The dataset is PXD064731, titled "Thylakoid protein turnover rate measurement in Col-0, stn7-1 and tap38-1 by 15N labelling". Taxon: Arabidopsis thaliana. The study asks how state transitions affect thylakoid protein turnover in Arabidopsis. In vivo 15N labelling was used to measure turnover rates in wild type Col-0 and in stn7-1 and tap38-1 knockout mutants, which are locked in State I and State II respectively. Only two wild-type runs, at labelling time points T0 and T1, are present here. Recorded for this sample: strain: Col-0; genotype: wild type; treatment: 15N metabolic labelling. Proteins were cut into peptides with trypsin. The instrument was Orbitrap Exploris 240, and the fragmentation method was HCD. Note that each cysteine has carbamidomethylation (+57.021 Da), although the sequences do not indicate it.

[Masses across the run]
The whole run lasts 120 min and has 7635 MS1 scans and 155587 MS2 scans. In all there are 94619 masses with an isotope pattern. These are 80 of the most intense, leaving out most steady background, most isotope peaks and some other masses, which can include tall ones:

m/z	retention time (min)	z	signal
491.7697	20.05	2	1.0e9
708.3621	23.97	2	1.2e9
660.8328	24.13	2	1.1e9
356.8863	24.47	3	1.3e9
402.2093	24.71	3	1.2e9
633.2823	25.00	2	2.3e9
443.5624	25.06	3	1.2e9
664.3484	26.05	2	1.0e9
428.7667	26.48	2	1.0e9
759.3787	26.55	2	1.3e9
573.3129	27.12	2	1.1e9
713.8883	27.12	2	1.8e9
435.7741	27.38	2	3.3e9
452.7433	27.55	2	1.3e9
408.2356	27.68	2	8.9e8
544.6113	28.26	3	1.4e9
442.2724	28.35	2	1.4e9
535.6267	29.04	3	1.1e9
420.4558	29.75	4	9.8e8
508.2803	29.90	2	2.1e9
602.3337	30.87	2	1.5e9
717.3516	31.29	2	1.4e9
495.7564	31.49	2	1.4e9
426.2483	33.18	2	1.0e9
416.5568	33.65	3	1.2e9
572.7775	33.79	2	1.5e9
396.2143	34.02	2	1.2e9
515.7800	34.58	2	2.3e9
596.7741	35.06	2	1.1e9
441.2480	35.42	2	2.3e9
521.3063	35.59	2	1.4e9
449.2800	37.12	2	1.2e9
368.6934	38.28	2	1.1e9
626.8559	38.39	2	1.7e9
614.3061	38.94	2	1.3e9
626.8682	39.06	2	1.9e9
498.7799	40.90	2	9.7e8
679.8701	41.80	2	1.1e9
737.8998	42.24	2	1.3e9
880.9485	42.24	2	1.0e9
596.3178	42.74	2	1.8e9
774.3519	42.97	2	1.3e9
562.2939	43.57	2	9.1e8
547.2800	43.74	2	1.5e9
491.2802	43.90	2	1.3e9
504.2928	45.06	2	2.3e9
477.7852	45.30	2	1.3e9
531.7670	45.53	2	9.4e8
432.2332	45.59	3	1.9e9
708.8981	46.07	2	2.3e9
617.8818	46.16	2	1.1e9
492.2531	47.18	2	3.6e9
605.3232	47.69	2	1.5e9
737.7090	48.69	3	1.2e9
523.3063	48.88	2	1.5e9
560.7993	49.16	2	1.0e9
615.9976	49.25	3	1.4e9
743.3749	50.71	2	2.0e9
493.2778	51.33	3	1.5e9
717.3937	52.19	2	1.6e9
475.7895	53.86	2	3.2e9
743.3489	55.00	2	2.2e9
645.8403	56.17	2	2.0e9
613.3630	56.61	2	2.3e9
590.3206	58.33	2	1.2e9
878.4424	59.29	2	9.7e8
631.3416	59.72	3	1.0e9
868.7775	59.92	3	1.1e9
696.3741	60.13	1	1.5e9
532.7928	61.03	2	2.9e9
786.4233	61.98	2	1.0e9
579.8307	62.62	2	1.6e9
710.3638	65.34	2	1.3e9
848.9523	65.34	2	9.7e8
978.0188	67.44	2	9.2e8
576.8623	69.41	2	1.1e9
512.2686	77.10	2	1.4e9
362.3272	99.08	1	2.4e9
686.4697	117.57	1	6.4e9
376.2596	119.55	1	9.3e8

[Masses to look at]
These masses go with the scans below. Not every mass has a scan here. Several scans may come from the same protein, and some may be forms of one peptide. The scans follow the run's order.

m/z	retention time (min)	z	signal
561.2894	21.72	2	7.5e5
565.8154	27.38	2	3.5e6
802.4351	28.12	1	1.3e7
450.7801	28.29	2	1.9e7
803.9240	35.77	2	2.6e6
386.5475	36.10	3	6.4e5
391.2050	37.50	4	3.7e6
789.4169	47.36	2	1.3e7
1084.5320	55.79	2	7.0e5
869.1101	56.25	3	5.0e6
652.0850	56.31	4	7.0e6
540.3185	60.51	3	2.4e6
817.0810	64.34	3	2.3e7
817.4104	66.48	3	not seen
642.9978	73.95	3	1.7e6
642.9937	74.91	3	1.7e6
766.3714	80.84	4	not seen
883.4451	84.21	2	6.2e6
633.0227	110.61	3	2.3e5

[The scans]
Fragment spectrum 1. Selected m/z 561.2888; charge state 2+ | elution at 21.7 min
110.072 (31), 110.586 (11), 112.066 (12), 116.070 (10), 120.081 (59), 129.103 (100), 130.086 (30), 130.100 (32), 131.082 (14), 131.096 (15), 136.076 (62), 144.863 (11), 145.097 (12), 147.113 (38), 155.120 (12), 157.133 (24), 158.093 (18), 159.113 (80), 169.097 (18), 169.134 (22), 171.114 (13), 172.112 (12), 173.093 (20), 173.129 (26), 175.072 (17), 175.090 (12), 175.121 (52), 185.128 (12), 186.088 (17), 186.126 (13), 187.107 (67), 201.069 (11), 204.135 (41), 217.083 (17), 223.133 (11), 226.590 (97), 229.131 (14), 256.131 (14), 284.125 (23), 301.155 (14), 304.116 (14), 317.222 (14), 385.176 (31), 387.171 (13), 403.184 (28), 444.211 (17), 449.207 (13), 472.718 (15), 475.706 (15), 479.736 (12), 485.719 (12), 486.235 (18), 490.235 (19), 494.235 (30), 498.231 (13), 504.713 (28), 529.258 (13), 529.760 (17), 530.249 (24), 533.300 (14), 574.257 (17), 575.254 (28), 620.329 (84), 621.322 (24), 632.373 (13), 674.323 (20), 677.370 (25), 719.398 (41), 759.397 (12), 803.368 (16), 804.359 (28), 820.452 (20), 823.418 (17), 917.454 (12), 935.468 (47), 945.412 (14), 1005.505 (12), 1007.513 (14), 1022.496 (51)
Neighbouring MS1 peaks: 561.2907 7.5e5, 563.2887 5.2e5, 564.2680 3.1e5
Top hit: VSDTVSSEIGK, probability 99%
Source protein: Protein VTE6, chloroplastic (VTE6, Q9SYM0)
Fragment ions: 129.103 y1-H2O, 620.329 y6, 159.113 a2, 187.107 b2, 1022.496 y10, 935.468 y9, 719.398 y7, 204.135 y2, 147.113 y1, 385.176 b4-H2O, 130.086 y1-NH3, 403.184 b4, 284.125 b3-H2O, 820.452 y8, 169.097 b2-H2O, 533.300 y5, 317.222 y3, 304.116 internal SDT, 186.126 y2-H2O, 917.454 y9-H2O

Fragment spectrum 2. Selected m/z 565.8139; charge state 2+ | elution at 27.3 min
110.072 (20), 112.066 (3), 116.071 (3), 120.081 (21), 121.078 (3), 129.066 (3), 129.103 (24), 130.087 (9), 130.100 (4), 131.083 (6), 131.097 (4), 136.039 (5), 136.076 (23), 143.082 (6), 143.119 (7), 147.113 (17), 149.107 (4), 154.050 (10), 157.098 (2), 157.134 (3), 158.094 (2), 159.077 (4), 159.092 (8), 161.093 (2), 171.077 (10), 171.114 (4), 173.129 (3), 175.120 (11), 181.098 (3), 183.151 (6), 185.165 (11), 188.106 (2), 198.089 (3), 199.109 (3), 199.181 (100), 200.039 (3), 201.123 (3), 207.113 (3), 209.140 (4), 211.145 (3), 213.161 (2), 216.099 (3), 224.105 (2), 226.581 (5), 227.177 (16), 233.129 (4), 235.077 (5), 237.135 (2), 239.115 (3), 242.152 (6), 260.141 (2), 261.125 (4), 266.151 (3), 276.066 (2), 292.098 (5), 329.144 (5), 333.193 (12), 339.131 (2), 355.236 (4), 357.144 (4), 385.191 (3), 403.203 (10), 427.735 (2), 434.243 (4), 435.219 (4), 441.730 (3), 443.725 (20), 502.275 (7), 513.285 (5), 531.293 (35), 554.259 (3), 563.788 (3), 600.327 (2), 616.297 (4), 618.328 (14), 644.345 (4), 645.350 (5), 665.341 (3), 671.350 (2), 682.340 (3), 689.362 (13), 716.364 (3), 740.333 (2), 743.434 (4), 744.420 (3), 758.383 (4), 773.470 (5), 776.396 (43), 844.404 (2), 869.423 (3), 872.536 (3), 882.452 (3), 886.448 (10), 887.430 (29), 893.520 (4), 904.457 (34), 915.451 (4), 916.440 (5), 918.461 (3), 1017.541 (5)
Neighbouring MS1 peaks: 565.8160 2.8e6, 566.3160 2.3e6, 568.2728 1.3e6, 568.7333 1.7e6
Top hit: LIQSASPTWK, probability 99%
Source protein: Protein VTE6, chloroplastic (VTE6, Q9SYM0)
Fragment ions: 199.181 a2, 776.396 y7, 531.293 y4, 904.457 y8, 887.430 y8-NH3, 129.103 y1-H2O, 443.725 y8-H2O++, 147.113 y1, 227.177 b2, 618.328 y5, 689.362 y6, 333.193 y2, 886.448 y8-H2O, 130.087 y1-NH3, 159.092 imm W, 242.152 internal IQ, 131.083 internal SA-CO, 513.285 y4-H2O, 1017.541 y9, 159.077 internal SA, 171.114 internal PT-CO, 758.383 y7-H2O, 434.243 y3, 355.236 b3, 199.109 internal PT, 216.099 internal QS, 198.089 internal QS-H2O, 385.191 internal PTW, 181.098 internal PT-H2O, 188.106 internal QS-CO, 671.350 y6-H2O

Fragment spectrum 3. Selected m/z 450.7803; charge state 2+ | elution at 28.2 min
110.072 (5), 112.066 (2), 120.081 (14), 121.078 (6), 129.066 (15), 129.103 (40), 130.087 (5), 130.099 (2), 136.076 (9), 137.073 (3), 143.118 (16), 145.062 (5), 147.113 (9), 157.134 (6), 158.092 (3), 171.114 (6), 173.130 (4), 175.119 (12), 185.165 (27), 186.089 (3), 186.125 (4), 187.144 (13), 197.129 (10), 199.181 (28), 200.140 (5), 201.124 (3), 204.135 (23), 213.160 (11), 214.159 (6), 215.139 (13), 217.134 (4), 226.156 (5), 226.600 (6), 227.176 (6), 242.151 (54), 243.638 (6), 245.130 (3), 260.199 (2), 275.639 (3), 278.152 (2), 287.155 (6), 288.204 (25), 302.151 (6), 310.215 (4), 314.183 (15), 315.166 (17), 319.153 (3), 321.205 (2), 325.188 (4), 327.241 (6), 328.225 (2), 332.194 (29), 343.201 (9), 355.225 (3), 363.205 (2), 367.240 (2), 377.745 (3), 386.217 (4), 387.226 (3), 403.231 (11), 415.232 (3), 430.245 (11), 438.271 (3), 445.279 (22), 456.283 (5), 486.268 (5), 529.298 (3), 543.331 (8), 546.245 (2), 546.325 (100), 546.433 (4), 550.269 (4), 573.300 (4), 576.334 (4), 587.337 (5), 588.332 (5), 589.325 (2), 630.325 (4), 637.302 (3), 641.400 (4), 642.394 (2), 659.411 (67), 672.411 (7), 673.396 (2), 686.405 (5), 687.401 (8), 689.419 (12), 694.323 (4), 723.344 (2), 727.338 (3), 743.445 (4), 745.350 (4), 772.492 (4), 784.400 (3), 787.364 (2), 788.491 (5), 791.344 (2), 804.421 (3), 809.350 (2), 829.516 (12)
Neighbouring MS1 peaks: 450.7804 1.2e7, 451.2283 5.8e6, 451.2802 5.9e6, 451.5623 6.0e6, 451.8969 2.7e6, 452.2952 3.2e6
Top hit: AGLITIQGK, probability 99%
Source protein: Rhodanese-like domain-containing protein 9, chloroplastic (STR9, O48529)
Fragment ions: 546.325 y5, 659.411 y6, 242.151 b3, 129.103 y1-H2O, 332.194 y3, 199.181 internal LI-CO, 204.135 y2, 445.279 y4, 315.166 y3-NH3, 143.118 internal GL-CO, 314.183 y3-H2O, 129.066 b2, 187.144 internal IT-CO, 215.139 internal IT, 829.516 y8, 197.129 internal IT-H2O, 343.201 internal TIQ, 147.113 y1, 227.176 internal LI, 171.114 internal GL, 130.087 y1-NH3, 456.283 b5, 772.492 y7, 310.215 internal LIT-H2O, 186.125 y2-H2O, 325.188 internal TIQ-H2O, 641.400 y6-H2O, 186.089 internal QG, 377.745 y7-H2O++, 529.298 y5-NH3, 438.271 b5-H2O, 158.092 internal QG-CO, 321.205 y6-H2O++, 328.225 internal LIT

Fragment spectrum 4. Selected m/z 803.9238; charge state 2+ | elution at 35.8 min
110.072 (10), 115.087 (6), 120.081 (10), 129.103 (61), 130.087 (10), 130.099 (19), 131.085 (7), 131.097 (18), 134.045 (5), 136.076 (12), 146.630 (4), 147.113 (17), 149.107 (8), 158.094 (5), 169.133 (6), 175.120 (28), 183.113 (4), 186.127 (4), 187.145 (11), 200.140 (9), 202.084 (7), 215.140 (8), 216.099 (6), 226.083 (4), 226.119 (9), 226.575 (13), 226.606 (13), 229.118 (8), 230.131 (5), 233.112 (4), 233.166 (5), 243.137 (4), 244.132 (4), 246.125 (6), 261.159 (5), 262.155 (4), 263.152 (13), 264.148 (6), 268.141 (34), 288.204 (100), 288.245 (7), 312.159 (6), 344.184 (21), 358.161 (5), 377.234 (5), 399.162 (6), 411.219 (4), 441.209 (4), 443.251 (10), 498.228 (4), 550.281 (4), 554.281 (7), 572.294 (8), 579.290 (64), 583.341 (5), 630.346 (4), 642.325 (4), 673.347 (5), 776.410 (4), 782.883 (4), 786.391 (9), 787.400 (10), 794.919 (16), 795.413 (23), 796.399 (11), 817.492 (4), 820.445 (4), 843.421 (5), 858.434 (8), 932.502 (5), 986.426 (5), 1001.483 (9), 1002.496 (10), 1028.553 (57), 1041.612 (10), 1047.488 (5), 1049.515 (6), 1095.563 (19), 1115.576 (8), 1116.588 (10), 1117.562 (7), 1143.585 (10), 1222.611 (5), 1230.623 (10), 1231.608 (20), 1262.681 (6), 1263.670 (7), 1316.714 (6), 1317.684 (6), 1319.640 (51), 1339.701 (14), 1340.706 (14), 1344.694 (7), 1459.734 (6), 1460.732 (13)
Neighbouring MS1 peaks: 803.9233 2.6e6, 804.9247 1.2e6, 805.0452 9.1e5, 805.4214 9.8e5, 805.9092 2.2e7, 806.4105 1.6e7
Top hit: (pyro)-QRPVDGLAGAQQDLR, probability 99%
Source protein: Protein HIGH CHLOROPHYLL FLUORESCENCE PHENOTYPE 173, chloroplastic (HCF173, Q8W4D6)
Fragment ions: 288.204 y2, 579.290 b5, 1028.553 y10, 1319.640 b13, 268.141 b2, 175.120 y1, 795.413 precursor-NH3++, 794.919 precursor-H2O++, 1340.706 y13 13C, 1339.701 y13, 1143.585 y11, 572.294 y11++, 312.159 internal PVD, 158.094 y1-NH3, 642.325 y5-NH3

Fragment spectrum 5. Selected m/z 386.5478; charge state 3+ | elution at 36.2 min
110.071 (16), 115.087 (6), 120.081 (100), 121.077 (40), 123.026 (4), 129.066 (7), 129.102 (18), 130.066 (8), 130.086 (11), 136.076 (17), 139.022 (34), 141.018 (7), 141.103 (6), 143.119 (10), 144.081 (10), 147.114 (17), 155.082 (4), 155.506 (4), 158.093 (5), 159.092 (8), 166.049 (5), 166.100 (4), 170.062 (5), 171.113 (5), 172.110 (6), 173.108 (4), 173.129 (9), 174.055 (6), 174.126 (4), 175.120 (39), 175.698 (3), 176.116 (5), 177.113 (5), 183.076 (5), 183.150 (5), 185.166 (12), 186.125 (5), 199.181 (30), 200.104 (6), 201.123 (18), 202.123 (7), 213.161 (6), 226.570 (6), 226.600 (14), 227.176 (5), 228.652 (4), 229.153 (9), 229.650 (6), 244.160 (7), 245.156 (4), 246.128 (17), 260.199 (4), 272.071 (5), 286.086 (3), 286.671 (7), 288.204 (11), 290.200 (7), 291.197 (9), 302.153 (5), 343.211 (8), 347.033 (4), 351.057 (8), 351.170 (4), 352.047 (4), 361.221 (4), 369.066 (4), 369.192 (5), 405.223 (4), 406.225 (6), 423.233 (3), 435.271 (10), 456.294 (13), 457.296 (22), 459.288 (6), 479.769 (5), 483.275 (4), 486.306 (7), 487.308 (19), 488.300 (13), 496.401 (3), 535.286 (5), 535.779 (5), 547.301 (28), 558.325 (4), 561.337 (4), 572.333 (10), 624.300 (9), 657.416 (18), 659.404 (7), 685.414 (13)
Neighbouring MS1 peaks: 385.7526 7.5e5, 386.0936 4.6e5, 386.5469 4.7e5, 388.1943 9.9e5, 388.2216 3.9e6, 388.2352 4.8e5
Top hit: AQCILHFLR, probability 99%
Source protein: SWI/SNF complex subunit SWI3C (SWI3C, Q9XI07)
Fragment ions: 120.081 imm F, 175.120 y1, 110.071 imm H, 685.414 y5, 288.204 y2, 572.333 y4, 435.271 y3, 343.211 y5++, 286.671 y4++, 200.104 b2, 172.110 a2, 158.093 y1-NH3, 183.076 b2-NH3, 479.769 y7++, 535.286 y8-NH3++

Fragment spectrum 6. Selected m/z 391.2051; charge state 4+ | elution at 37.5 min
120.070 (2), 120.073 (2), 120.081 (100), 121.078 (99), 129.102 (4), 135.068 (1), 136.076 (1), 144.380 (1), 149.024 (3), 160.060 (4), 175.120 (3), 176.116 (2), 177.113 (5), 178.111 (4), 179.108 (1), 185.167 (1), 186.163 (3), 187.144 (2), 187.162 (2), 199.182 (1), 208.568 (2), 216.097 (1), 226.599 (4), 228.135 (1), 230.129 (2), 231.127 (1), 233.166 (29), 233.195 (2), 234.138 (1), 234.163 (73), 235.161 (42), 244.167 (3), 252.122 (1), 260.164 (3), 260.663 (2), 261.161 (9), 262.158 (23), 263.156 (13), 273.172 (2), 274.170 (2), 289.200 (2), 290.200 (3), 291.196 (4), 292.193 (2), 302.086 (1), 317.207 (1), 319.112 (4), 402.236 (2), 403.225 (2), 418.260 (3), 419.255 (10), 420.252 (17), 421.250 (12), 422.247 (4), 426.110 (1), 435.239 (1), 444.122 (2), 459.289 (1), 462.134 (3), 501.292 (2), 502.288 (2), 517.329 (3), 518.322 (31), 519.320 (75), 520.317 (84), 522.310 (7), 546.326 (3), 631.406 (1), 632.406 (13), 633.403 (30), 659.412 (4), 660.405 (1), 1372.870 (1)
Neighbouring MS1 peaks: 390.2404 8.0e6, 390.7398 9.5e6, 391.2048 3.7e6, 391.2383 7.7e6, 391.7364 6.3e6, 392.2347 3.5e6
Top hit: no peptide assigned

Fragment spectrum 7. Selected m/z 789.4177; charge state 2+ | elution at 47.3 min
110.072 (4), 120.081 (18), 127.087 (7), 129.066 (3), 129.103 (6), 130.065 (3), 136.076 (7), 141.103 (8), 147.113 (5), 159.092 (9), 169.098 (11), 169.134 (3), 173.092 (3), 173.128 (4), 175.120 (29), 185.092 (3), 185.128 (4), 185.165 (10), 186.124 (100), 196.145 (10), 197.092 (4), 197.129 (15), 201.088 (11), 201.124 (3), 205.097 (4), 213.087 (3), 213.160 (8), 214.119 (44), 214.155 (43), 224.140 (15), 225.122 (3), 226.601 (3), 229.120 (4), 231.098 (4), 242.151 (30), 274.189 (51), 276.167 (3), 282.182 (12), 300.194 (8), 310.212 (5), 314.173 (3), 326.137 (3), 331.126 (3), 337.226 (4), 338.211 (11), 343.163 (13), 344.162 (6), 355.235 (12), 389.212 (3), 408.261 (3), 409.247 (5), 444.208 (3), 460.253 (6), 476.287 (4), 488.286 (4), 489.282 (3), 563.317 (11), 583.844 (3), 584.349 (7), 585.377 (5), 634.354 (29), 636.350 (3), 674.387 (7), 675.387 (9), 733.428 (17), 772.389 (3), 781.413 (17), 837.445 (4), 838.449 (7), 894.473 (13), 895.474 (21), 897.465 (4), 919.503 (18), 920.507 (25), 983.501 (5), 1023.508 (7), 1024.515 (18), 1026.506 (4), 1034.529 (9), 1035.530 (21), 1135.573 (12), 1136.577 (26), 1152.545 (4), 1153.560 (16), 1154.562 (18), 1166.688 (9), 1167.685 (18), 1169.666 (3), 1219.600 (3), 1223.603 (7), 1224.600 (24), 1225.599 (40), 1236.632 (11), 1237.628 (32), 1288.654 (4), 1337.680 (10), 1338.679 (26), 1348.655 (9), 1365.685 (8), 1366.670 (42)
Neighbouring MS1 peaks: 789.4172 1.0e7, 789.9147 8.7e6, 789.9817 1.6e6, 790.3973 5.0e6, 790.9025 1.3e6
Top hit: QLIAEEGYSVVDVR, probability 99%
Source protein: Rhodanese-like domain-containing protein 9, chloroplastic (STR9, O48529)
Fragment ions: 274.189 y2, 214.155 a2, 242.151 b2, 175.120 y1, 224.140 b2-H2O, 894.473 y8, 355.235 b3, 338.211 b3-NH3, 674.387 y6, 1023.508 y9, 136.076 imm Y, 1223.603 y11, 409.247 b4-NH3, 337.226 b3-H2O, 837.445 y7, 488.286 y4, 1152.545 y10, 389.212 y3, 225.122 b2-NH3, 314.173 internal IAE, 408.261 b4-H2O

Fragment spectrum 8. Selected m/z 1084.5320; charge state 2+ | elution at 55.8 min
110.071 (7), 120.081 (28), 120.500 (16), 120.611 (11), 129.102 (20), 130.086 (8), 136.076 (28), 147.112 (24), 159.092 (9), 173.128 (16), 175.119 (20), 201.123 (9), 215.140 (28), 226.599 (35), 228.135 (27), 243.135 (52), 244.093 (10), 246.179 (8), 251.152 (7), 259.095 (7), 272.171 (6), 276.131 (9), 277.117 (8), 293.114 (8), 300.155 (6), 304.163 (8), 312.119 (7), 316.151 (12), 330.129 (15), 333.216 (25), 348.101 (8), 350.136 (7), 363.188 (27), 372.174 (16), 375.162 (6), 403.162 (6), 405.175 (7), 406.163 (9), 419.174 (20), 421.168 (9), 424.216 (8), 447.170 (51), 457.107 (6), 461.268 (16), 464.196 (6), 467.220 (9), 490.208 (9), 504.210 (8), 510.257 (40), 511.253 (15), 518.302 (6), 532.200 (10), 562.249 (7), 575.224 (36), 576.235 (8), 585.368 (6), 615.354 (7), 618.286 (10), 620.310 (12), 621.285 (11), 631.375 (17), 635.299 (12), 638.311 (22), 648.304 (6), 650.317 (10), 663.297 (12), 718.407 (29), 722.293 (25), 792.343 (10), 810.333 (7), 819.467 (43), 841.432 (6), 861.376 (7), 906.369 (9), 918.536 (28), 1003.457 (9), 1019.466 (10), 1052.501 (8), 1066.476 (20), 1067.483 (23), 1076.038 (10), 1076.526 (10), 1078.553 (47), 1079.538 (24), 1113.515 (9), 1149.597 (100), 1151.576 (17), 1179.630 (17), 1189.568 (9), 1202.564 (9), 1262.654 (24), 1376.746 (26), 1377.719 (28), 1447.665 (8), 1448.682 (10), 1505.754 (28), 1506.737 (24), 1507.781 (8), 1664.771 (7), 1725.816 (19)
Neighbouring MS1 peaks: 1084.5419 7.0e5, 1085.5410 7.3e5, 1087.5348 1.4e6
Top hit: LEEAGYENIACVTSGLQSVK, probability 99%
Source protein: Rhodanese-like domain-containing protein 9, chloroplastic (STR9, O48529)
Fragment ions: 1149.597 y11, 243.135 b2, 1078.553 y10, 819.467 y8, 718.407 y7, 215.140 a2, 918.536 y9, 1505.754 y14, 136.076 imm Y, 1376.746 y13, 333.216 y3, 147.112 y1, 1262.654 y12, 129.102 y1-H2O, 1725.816 y16, 631.375 y6, 372.174 b3, 461.268 y4, 330.129 internal EEA, 663.297 b6, 635.299 a6, 1019.466 b9, 792.343 b7, 1076.038 precursor-NH3++, 906.369 b8, 421.168 internal EAGY, 130.086 y1-NH3, 246.179 y2, 312.119 internal EEA-H2O, 350.136 internal GYE

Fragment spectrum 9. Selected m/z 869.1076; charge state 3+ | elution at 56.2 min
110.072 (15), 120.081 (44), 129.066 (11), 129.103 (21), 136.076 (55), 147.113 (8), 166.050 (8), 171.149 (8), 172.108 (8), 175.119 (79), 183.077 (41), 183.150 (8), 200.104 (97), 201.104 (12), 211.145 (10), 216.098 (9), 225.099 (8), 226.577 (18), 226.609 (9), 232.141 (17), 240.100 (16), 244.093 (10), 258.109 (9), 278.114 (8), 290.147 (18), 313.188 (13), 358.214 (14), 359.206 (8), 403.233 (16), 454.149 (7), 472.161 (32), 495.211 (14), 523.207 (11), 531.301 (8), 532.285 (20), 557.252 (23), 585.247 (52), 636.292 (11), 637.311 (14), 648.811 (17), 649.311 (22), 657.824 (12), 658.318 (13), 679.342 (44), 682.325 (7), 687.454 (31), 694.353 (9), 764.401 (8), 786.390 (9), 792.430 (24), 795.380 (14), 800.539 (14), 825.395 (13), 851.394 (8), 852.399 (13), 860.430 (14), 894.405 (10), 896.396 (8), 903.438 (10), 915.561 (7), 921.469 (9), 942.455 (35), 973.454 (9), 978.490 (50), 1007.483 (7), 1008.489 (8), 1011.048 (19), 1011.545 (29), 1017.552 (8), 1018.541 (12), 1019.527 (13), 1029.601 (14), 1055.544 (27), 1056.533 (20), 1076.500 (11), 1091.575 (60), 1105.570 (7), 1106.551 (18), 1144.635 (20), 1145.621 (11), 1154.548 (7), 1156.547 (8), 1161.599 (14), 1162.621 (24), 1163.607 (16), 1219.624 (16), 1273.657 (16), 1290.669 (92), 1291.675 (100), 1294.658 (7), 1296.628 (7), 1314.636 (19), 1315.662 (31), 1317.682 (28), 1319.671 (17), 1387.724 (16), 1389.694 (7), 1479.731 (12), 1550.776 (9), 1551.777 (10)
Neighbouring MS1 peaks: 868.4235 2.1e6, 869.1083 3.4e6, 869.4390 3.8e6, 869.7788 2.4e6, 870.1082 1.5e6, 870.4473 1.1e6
Top hit: SCSHIPLFIYNEDNDIGTIIKR, probability 99%
Source protein: Rhodanese-like domain-containing protein 9, chloroplastic (STR9, O48529)
Fragment ions: 175.119 y1, 136.076 imm Y, 585.247 b5, 120.081 imm F, 942.455 b8, 472.161 b4, 687.454 y6, 1011.545 y17++ 13C, 1055.544 b9, 557.252 a5, 1144.635 y10, 1314.636 b11-H2O, 1011.048 y17++, 1273.657 y11, 1387.724 y12, 110.072 imm H, 795.380 b7, 800.539 y7, 358.214 internal PLF, 1029.601 y9, 658.318 b11-NH3++, 657.824 b11-H2O++, 1551.777 y13 13C, 894.405 b15-H2O++, 1550.776 y13, 694.353 y12++, 454.149 b4-H2O, 915.561 y8

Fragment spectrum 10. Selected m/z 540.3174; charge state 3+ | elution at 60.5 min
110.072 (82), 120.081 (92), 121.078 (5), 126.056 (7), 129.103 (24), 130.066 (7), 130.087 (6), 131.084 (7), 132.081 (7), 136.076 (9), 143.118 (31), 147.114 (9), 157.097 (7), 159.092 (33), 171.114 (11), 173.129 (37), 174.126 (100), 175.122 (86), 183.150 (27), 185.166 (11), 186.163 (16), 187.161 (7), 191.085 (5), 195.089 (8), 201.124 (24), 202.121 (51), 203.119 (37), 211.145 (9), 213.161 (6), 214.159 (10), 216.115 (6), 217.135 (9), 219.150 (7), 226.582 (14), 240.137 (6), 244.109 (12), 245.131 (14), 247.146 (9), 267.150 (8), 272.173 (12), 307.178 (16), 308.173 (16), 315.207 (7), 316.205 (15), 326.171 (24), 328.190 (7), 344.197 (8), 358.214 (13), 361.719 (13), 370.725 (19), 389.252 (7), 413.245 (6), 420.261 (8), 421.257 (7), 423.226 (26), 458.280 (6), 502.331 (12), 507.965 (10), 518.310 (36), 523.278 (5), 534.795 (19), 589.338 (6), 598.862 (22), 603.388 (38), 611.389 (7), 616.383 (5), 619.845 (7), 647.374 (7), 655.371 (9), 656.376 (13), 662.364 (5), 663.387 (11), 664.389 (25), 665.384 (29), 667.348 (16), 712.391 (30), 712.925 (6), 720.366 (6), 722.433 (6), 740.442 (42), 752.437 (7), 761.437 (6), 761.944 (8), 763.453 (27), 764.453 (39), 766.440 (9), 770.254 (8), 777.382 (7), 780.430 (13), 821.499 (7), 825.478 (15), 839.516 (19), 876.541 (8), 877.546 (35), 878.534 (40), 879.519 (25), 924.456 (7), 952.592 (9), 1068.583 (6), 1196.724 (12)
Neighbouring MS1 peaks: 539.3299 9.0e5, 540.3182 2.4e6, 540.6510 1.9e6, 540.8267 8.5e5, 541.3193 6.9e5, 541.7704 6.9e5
Top hit: PPLDPFLVHTLTIR, probability 99%
Source protein: Protein HIGH CHLOROPHYLL FLUORESCENCE PHENOTYPE 173, chloroplastic (HCF173, Q8W4D6)
Fragment ions: 120.081 imm F, 175.122 y1, 110.072 imm H, 740.442 y6, 603.388 y5, 423.226 b4, 326.171 internal PLD, 598.862 y10++, 839.516 y7, 370.725 y6++, 667.348 b6, 358.214 internal PFL, 361.719 y6-H2O++, 656.376 y11++, 780.430 b7, 502.331 y4, 1196.724 y10, 507.965 y13+++, 952.592 y8, 420.261 y7++, 761.944 y13++ 13C, 821.499 y7-H2O, 389.252 y3, 647.374 y11-H2O++, 752.437 y13-H2O++, 761.437 y13++, 712.925 y12++, 722.433 y6-H2O

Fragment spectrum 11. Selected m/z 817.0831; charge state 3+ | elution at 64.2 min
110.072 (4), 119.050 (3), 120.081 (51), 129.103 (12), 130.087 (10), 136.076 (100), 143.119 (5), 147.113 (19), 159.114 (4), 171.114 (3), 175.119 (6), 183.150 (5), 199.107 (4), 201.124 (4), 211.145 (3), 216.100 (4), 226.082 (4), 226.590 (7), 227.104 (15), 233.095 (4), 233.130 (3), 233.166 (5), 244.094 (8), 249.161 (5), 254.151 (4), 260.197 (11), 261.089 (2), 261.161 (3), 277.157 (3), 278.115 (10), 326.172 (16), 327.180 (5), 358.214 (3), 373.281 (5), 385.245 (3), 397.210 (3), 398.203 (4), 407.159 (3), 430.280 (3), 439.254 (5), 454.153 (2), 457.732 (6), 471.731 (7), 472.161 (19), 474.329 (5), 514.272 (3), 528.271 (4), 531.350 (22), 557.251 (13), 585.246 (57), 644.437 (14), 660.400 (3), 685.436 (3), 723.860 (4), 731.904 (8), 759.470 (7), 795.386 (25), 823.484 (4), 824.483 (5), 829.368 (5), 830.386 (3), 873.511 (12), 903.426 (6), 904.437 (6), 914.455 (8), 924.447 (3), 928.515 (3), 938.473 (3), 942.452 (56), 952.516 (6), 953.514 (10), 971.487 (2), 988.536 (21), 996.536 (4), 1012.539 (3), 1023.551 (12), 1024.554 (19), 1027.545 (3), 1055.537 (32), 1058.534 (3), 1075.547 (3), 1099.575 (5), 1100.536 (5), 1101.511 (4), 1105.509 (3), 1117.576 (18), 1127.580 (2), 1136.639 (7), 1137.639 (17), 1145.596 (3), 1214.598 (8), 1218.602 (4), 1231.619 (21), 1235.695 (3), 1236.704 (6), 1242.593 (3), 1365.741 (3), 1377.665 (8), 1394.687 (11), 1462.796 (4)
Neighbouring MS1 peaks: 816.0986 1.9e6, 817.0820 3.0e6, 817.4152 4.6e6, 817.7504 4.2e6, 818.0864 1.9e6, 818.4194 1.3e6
Compared with scan 9, the neutral mass is about 156.07 Da lighter. The peaks in common include scan 9's b4, b5, b7, b8 and b9. Moved by the same mass: scan 9's y8 to 759.470 (y7 here), y9 to 873.511 (y8 here), y11 to 1117.576 (y10 here), y13 to 1394.687 (y12 here).
Top hit: SCSHIPLFIYNEDNDIGTIIK, probability 99%
Source protein: Rhodanese-like domain-containing protein 9, chloroplastic (STR9, O48529)
Fragment ions: 136.076 imm Y, 585.246 b5, 942.452 b8, 120.081 imm F, 1055.537 b9, 795.386 b7, 531.350 y5, 988.536 y9, 1231.619 y11, 472.161 b4, 147.113 y1, 1117.576 y10, 644.437 y6, 557.251 a5, 873.511 y8, 129.103 y1-H2O, 260.197 y2, 1394.687 y12, 278.115 internal YN, 130.087 y1-NH3, 1377.665 y12-NH3, 914.455 a8, 244.094 internal NE, 1214.598 y11-NH3, 759.470 y7, 471.731 b8++, 233.166 internal LF-CO, 474.329 y4, 183.150 internal IP-CO, 249.161 internal IY-CO, 373.281 y3, 1100.536 y10-NH3, 1099.575 y10-H2O, 216.100 internal NE-CO, 1218.602 b10, 110.072 imm H, 528.271 b9++, 226.082 internal NE-H2O, 358.214 internal PLF, 407.159 internal YNE, 211.145 internal IP, 277.157 internal IY, 924.447 b8-H2O, 261.161 internal LF, 385.245 internal IGTI, 1027.545 a9, 454.153 b4-H2O
Likely also present: VAPEVIAEYTVTALR, charge 2, m/z 816.46; its peaks: 171.114 b2, 175.119 y1, 397.210 b4, 952.516 y8, 1023.551 y9, 1136.639 y10, 1235.695 y11

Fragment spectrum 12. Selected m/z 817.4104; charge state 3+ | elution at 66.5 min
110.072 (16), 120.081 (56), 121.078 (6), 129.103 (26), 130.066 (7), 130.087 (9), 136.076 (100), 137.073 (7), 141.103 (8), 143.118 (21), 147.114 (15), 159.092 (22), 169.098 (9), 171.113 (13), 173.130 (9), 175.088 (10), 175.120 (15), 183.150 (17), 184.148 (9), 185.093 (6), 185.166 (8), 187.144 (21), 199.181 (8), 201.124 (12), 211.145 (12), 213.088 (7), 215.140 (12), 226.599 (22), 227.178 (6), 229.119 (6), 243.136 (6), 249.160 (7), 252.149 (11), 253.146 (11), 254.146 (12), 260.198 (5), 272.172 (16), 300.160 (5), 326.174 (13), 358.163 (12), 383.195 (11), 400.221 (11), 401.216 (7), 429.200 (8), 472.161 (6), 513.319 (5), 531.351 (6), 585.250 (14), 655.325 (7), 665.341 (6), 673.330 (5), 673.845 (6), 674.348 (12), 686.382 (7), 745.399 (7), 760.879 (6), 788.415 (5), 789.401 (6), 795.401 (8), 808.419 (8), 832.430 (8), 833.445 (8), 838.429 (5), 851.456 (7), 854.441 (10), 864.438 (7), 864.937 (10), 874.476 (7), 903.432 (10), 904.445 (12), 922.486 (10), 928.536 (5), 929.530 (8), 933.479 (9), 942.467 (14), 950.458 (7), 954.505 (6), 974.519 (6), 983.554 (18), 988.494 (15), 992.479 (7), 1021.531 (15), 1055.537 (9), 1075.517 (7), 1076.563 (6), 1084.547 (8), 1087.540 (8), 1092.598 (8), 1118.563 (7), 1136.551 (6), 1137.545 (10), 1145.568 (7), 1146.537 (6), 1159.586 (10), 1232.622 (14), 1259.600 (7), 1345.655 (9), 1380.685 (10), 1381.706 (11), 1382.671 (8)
Compared with scan 11, the neutral mass is about 0.98 Da heavier. Shared peaks include scan 11's b4, b5, b8, b9, y1, y2 and y5. Shifted by that mass: scan 11's y8 to 874.476, y10 to 1118.563, y11 to 1232.622.
Top hit: SCSHIPLFIYNEDN(deam)DIGTIIK, probability 85% or SCSHIPLFIYN(deam)EDNDIGTIIK, probability 5%
The peaks do not settle the modification site.
Source protein: Rhodanese-like domain-containing protein 9, chloroplastic (STR9, O48529)
Fragment ions, taking the likeliest candidate: 136.076 imm Y, 120.081 imm F, 129.103 y1-H2O, 187.144 y3++, 110.072 imm H, 147.114 y1, 1232.622 y11, 942.467 b8, 585.250 b5, 1055.537 b9, 933.479 y16++, 130.087 y1-NH3, 1118.563 y10, 874.476 y8, 531.351 y5, 472.161 b4, 260.198 y2

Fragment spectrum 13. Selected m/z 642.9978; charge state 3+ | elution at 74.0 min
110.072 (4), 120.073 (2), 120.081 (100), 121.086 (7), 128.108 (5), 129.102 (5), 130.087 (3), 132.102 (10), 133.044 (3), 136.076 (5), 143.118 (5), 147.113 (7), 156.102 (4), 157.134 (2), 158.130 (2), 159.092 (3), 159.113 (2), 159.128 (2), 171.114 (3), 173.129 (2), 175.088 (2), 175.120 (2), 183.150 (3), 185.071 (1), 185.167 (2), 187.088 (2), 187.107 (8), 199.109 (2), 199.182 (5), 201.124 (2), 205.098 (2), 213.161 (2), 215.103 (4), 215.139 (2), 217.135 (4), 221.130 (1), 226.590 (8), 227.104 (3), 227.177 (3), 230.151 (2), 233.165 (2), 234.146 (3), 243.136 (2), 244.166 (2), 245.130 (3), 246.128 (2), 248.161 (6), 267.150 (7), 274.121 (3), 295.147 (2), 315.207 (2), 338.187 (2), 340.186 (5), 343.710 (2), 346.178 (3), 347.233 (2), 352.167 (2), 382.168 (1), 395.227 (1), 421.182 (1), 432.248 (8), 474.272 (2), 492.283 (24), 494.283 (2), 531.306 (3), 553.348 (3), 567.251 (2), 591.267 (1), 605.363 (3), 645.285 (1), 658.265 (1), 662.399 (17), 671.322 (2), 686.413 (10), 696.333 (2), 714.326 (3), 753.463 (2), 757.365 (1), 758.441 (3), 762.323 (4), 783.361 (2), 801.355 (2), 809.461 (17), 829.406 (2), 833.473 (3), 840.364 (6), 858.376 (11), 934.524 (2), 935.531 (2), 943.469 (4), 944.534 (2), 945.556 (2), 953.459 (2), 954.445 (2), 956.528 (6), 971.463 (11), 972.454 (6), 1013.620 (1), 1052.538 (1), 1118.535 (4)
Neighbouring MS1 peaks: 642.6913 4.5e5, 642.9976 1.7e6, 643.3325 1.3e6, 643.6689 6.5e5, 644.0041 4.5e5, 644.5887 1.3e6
Top hit: TVHNN(deam)FSGLFFGLPFTK, probability 55% or TVHN(deam)NFSGLFFGLPFTK, probability 45%
The peaks do not settle the modification site.
Source protein: Rhodanese-like domain-containing protein 9, chloroplastic (STR9, O48529)
Fragment ions, taking the likeliest candidate: 120.081 imm F, 492.283 y4, 662.399 y6, 809.461 y7, 971.463 b9, 858.376 b8, 267.150 internal FF-CO, 121.086 imm F 13C, 147.113 y1, 248.161 y2, 956.528 y8, 840.364 b8-H2O, 129.102 y1-H2O, 143.118 internal GL-CO, 943.469 a9, 217.135 internal PF-CO, 1118.535 b10, 110.072 imm H, 714.326 b6, 245.130 internal PF, 171.114 internal GL, 130.087 y1-NH3, 605.363 y5, 346.178 internal PFT, 953.459 b9-H2O, 352.167 internal FFG, 567.251 b5, 474.272 y4-H2O, 201.124 b2, 173.129 a2, 205.098 internal FG, 295.147 internal FF, 954.445 b9-NH3, 801.355 b7, 338.187 b3, 230.151 y2-H2O, 421.182 b8-NH3++, 395.227 y3

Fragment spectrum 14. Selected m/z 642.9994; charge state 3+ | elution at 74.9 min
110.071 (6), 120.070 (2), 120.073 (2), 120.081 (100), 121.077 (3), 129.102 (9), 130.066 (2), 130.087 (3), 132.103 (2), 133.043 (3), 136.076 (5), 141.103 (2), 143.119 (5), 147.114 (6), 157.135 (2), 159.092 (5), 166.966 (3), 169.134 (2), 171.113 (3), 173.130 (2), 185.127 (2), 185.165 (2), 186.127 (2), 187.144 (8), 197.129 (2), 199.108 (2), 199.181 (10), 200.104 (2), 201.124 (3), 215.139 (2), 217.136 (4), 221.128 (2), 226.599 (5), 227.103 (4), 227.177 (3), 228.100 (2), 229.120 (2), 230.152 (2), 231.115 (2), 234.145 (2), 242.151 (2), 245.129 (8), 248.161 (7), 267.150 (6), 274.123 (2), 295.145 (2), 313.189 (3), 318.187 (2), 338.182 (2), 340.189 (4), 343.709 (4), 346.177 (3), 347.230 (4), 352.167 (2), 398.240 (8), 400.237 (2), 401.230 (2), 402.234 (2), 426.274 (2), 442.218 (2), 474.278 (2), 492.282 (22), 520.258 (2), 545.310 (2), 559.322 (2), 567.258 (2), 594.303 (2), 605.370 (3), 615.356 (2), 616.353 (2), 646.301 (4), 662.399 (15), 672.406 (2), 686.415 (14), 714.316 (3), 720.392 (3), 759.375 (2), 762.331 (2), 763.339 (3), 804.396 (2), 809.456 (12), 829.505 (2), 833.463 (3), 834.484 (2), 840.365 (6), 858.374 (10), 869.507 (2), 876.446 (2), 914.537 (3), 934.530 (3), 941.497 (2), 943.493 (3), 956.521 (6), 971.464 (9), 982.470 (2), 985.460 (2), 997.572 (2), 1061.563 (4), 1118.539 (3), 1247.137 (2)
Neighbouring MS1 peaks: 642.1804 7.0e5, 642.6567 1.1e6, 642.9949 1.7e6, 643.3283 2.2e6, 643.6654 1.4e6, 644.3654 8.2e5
Top hit: TVHNN(deam)FSGLFFGLPFTK, probability 55% or TVHN(deam)NFSGLFFGLPFTK, probability 45%
The peaks do not settle the modification site.
Source protein: Rhodanese-like domain-containing protein 9, chloroplastic (STR9, O48529)
Fragment ions, taking the likeliest candidate: 120.081 imm F, 492.282 y4, 662.399 y6, 809.456 y7, 858.374 b8, 971.464 b9, 129.102 y1-H2O, 245.129 internal PF, 248.161 y2, 147.114 y1, 840.365 b8-H2O, 110.071 imm H, 956.521 y8, 267.150 internal FF-CO, 143.119 internal GL-CO, 217.136 internal PF-CO, 130.087 y1-NH3, 346.177 internal PFT, 171.113 internal GL, 1118.539 b10, 201.124 b2, 714.316 b6, 605.370 y5, 567.258 b5, 474.278 y4-H2O, 338.182 b3, 295.145 internal FF, 173.130 a2, 352.167 internal FFG, 230.152 y2-H2O

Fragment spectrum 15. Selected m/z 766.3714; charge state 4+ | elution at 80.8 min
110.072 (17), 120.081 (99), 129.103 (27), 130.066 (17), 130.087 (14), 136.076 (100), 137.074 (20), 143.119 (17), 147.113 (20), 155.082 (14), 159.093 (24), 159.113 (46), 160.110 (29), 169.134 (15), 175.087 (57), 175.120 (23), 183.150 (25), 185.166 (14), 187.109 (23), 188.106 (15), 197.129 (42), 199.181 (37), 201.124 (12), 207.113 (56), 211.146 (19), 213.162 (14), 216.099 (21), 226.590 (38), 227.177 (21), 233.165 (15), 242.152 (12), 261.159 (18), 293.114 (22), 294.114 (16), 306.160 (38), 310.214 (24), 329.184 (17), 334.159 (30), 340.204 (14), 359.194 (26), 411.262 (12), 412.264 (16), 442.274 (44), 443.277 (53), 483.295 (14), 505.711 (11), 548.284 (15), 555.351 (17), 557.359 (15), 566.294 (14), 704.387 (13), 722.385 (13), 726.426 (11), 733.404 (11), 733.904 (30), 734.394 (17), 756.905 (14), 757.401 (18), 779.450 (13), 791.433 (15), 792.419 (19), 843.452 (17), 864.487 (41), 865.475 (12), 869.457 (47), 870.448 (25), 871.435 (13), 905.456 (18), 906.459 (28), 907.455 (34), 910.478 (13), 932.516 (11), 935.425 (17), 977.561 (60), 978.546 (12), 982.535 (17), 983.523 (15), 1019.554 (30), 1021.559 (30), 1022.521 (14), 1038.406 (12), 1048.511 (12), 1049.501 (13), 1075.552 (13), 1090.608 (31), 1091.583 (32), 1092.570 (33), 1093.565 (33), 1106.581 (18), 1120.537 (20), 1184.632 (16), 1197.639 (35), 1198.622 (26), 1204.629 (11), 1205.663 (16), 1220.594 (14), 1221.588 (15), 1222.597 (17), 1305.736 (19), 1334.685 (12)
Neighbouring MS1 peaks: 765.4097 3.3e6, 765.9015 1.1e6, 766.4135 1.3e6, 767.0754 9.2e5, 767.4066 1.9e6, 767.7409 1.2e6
Top hit: SFDVCHEYVAEQGIELYELVAHLPDK via the M+1 peak, probability 40% or SFDVCHEYVAEQ(deam)GIELYELVAHLPDK, probability 10%
The extra dalton could be deamidation or an isotope peak.
Source protein: Protein HIGH CHLOROPHYLL FLUORESCENCE PHENOTYPE 173, chloroplastic (HCF173, Q8W4D6), if the peptide is right
Fragment ions, taking the likeliest candidate: 136.076 imm Y, 120.081 imm F, 207.113 a2, 1021.559 y9, 129.103 y1-H2O, 359.194 y3, 147.113 y1, 110.072 imm H, 1184.632 y10, 130.087 y1-NH3, 779.450 y7, 1038.406 b8

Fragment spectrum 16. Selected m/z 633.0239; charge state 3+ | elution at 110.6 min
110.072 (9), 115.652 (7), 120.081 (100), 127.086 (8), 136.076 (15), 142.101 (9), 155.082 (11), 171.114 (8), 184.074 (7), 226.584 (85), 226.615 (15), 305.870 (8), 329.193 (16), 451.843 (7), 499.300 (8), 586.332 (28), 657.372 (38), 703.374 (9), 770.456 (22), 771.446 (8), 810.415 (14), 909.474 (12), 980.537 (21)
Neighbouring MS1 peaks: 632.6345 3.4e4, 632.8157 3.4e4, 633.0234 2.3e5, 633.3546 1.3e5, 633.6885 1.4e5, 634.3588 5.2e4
Top hit: SPNPVMALVAFLASAVGPR, probability 90%
Source protein: SWI/SNF complex subunit SWI3C (SWI3C, Q9XI07)
Fragment ions: 120.081 imm F, 657.372 y7, 586.332 y6, 770.456 y8, 980.537 b10, 329.193 y3, 810.415 b8, 909.474 b9, 155.082 internal GP, 127.086 internal GP-CO, 499.300 y5, 171.114 internal VA

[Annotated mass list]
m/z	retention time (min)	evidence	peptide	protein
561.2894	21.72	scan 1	VSDTVSSEIGK	VTE6
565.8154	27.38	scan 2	LIQSASPTWK	VTE6
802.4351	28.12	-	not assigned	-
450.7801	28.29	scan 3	AGLITIQGK	STR9
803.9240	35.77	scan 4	(pyro)-QRPVDGLAGAQQDLR	HCF173
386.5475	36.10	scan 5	AQCILHFLR	SWI3C
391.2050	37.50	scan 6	not assigned	-
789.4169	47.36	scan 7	QLIAEEGYSVVDVR	STR9
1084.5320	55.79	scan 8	LEEAGYENIACVTSGLQSVK	STR9
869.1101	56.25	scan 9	SCSHIPLFIYNEDNDIGTIIKR	STR9
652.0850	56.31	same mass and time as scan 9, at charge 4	SCSHIPLFIYNEDNDIGTIIKR	STR9
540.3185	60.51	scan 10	PPLDPFLVHTLTIR	HCF173
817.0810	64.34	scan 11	SCSHIPLFIYNEDNDIGTIIK	STR9
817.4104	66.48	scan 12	SCSHIPLFIYNEDN(deam)DIGTIIK (site uncertain)	STR9
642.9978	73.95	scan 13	TVHNN(deam)FSGLFFGLPFTK (site uncertain)	STR9
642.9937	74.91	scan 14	TVHNN(deam)FSGLFFGLPFTK (site uncertain)	STR9
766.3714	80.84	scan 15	SFDVCHEYVAEQGIELYELVAHLPDK via the M+1 peak (only a guess)	HCF173, if the peptide is right
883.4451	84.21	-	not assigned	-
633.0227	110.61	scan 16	SPNPVMALVAFLASAVGPR	SWI3C

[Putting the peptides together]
- Scans 1 and 2: 2 peptides of Protein VTE6, chloroplastic (VTE6, Q9SYM0). These scans cover residues 78-87 and 210-220 of its 333 residues.
- Scans 3, 7, 8, 9, 11, 12, 13 and 14: 6 peptides of Rhodanese-like domain-containing protein 9, chloroplastic (STR9, O48529). These scans cover residues 59-72, 84-122, 158-177 and 195-203 of its 234 residues.
- Scans 4 and 10: 2 peptides of Protein HIGH CHLOROPHYLL FLUORESCENCE PHENOTYPE 173, chloroplastic (HCF173, Q8W4D6). These scans cover residues 416-429 and 435-449 of its 598 residues. Scan 15 may belong here too.
- Scans 5 and 16: 2 peptides of SWI/SNF complex subunit SWI3C (SWI3C, Q9XI07). These scans cover residues 435-443 and 499-517 of its 807 residues.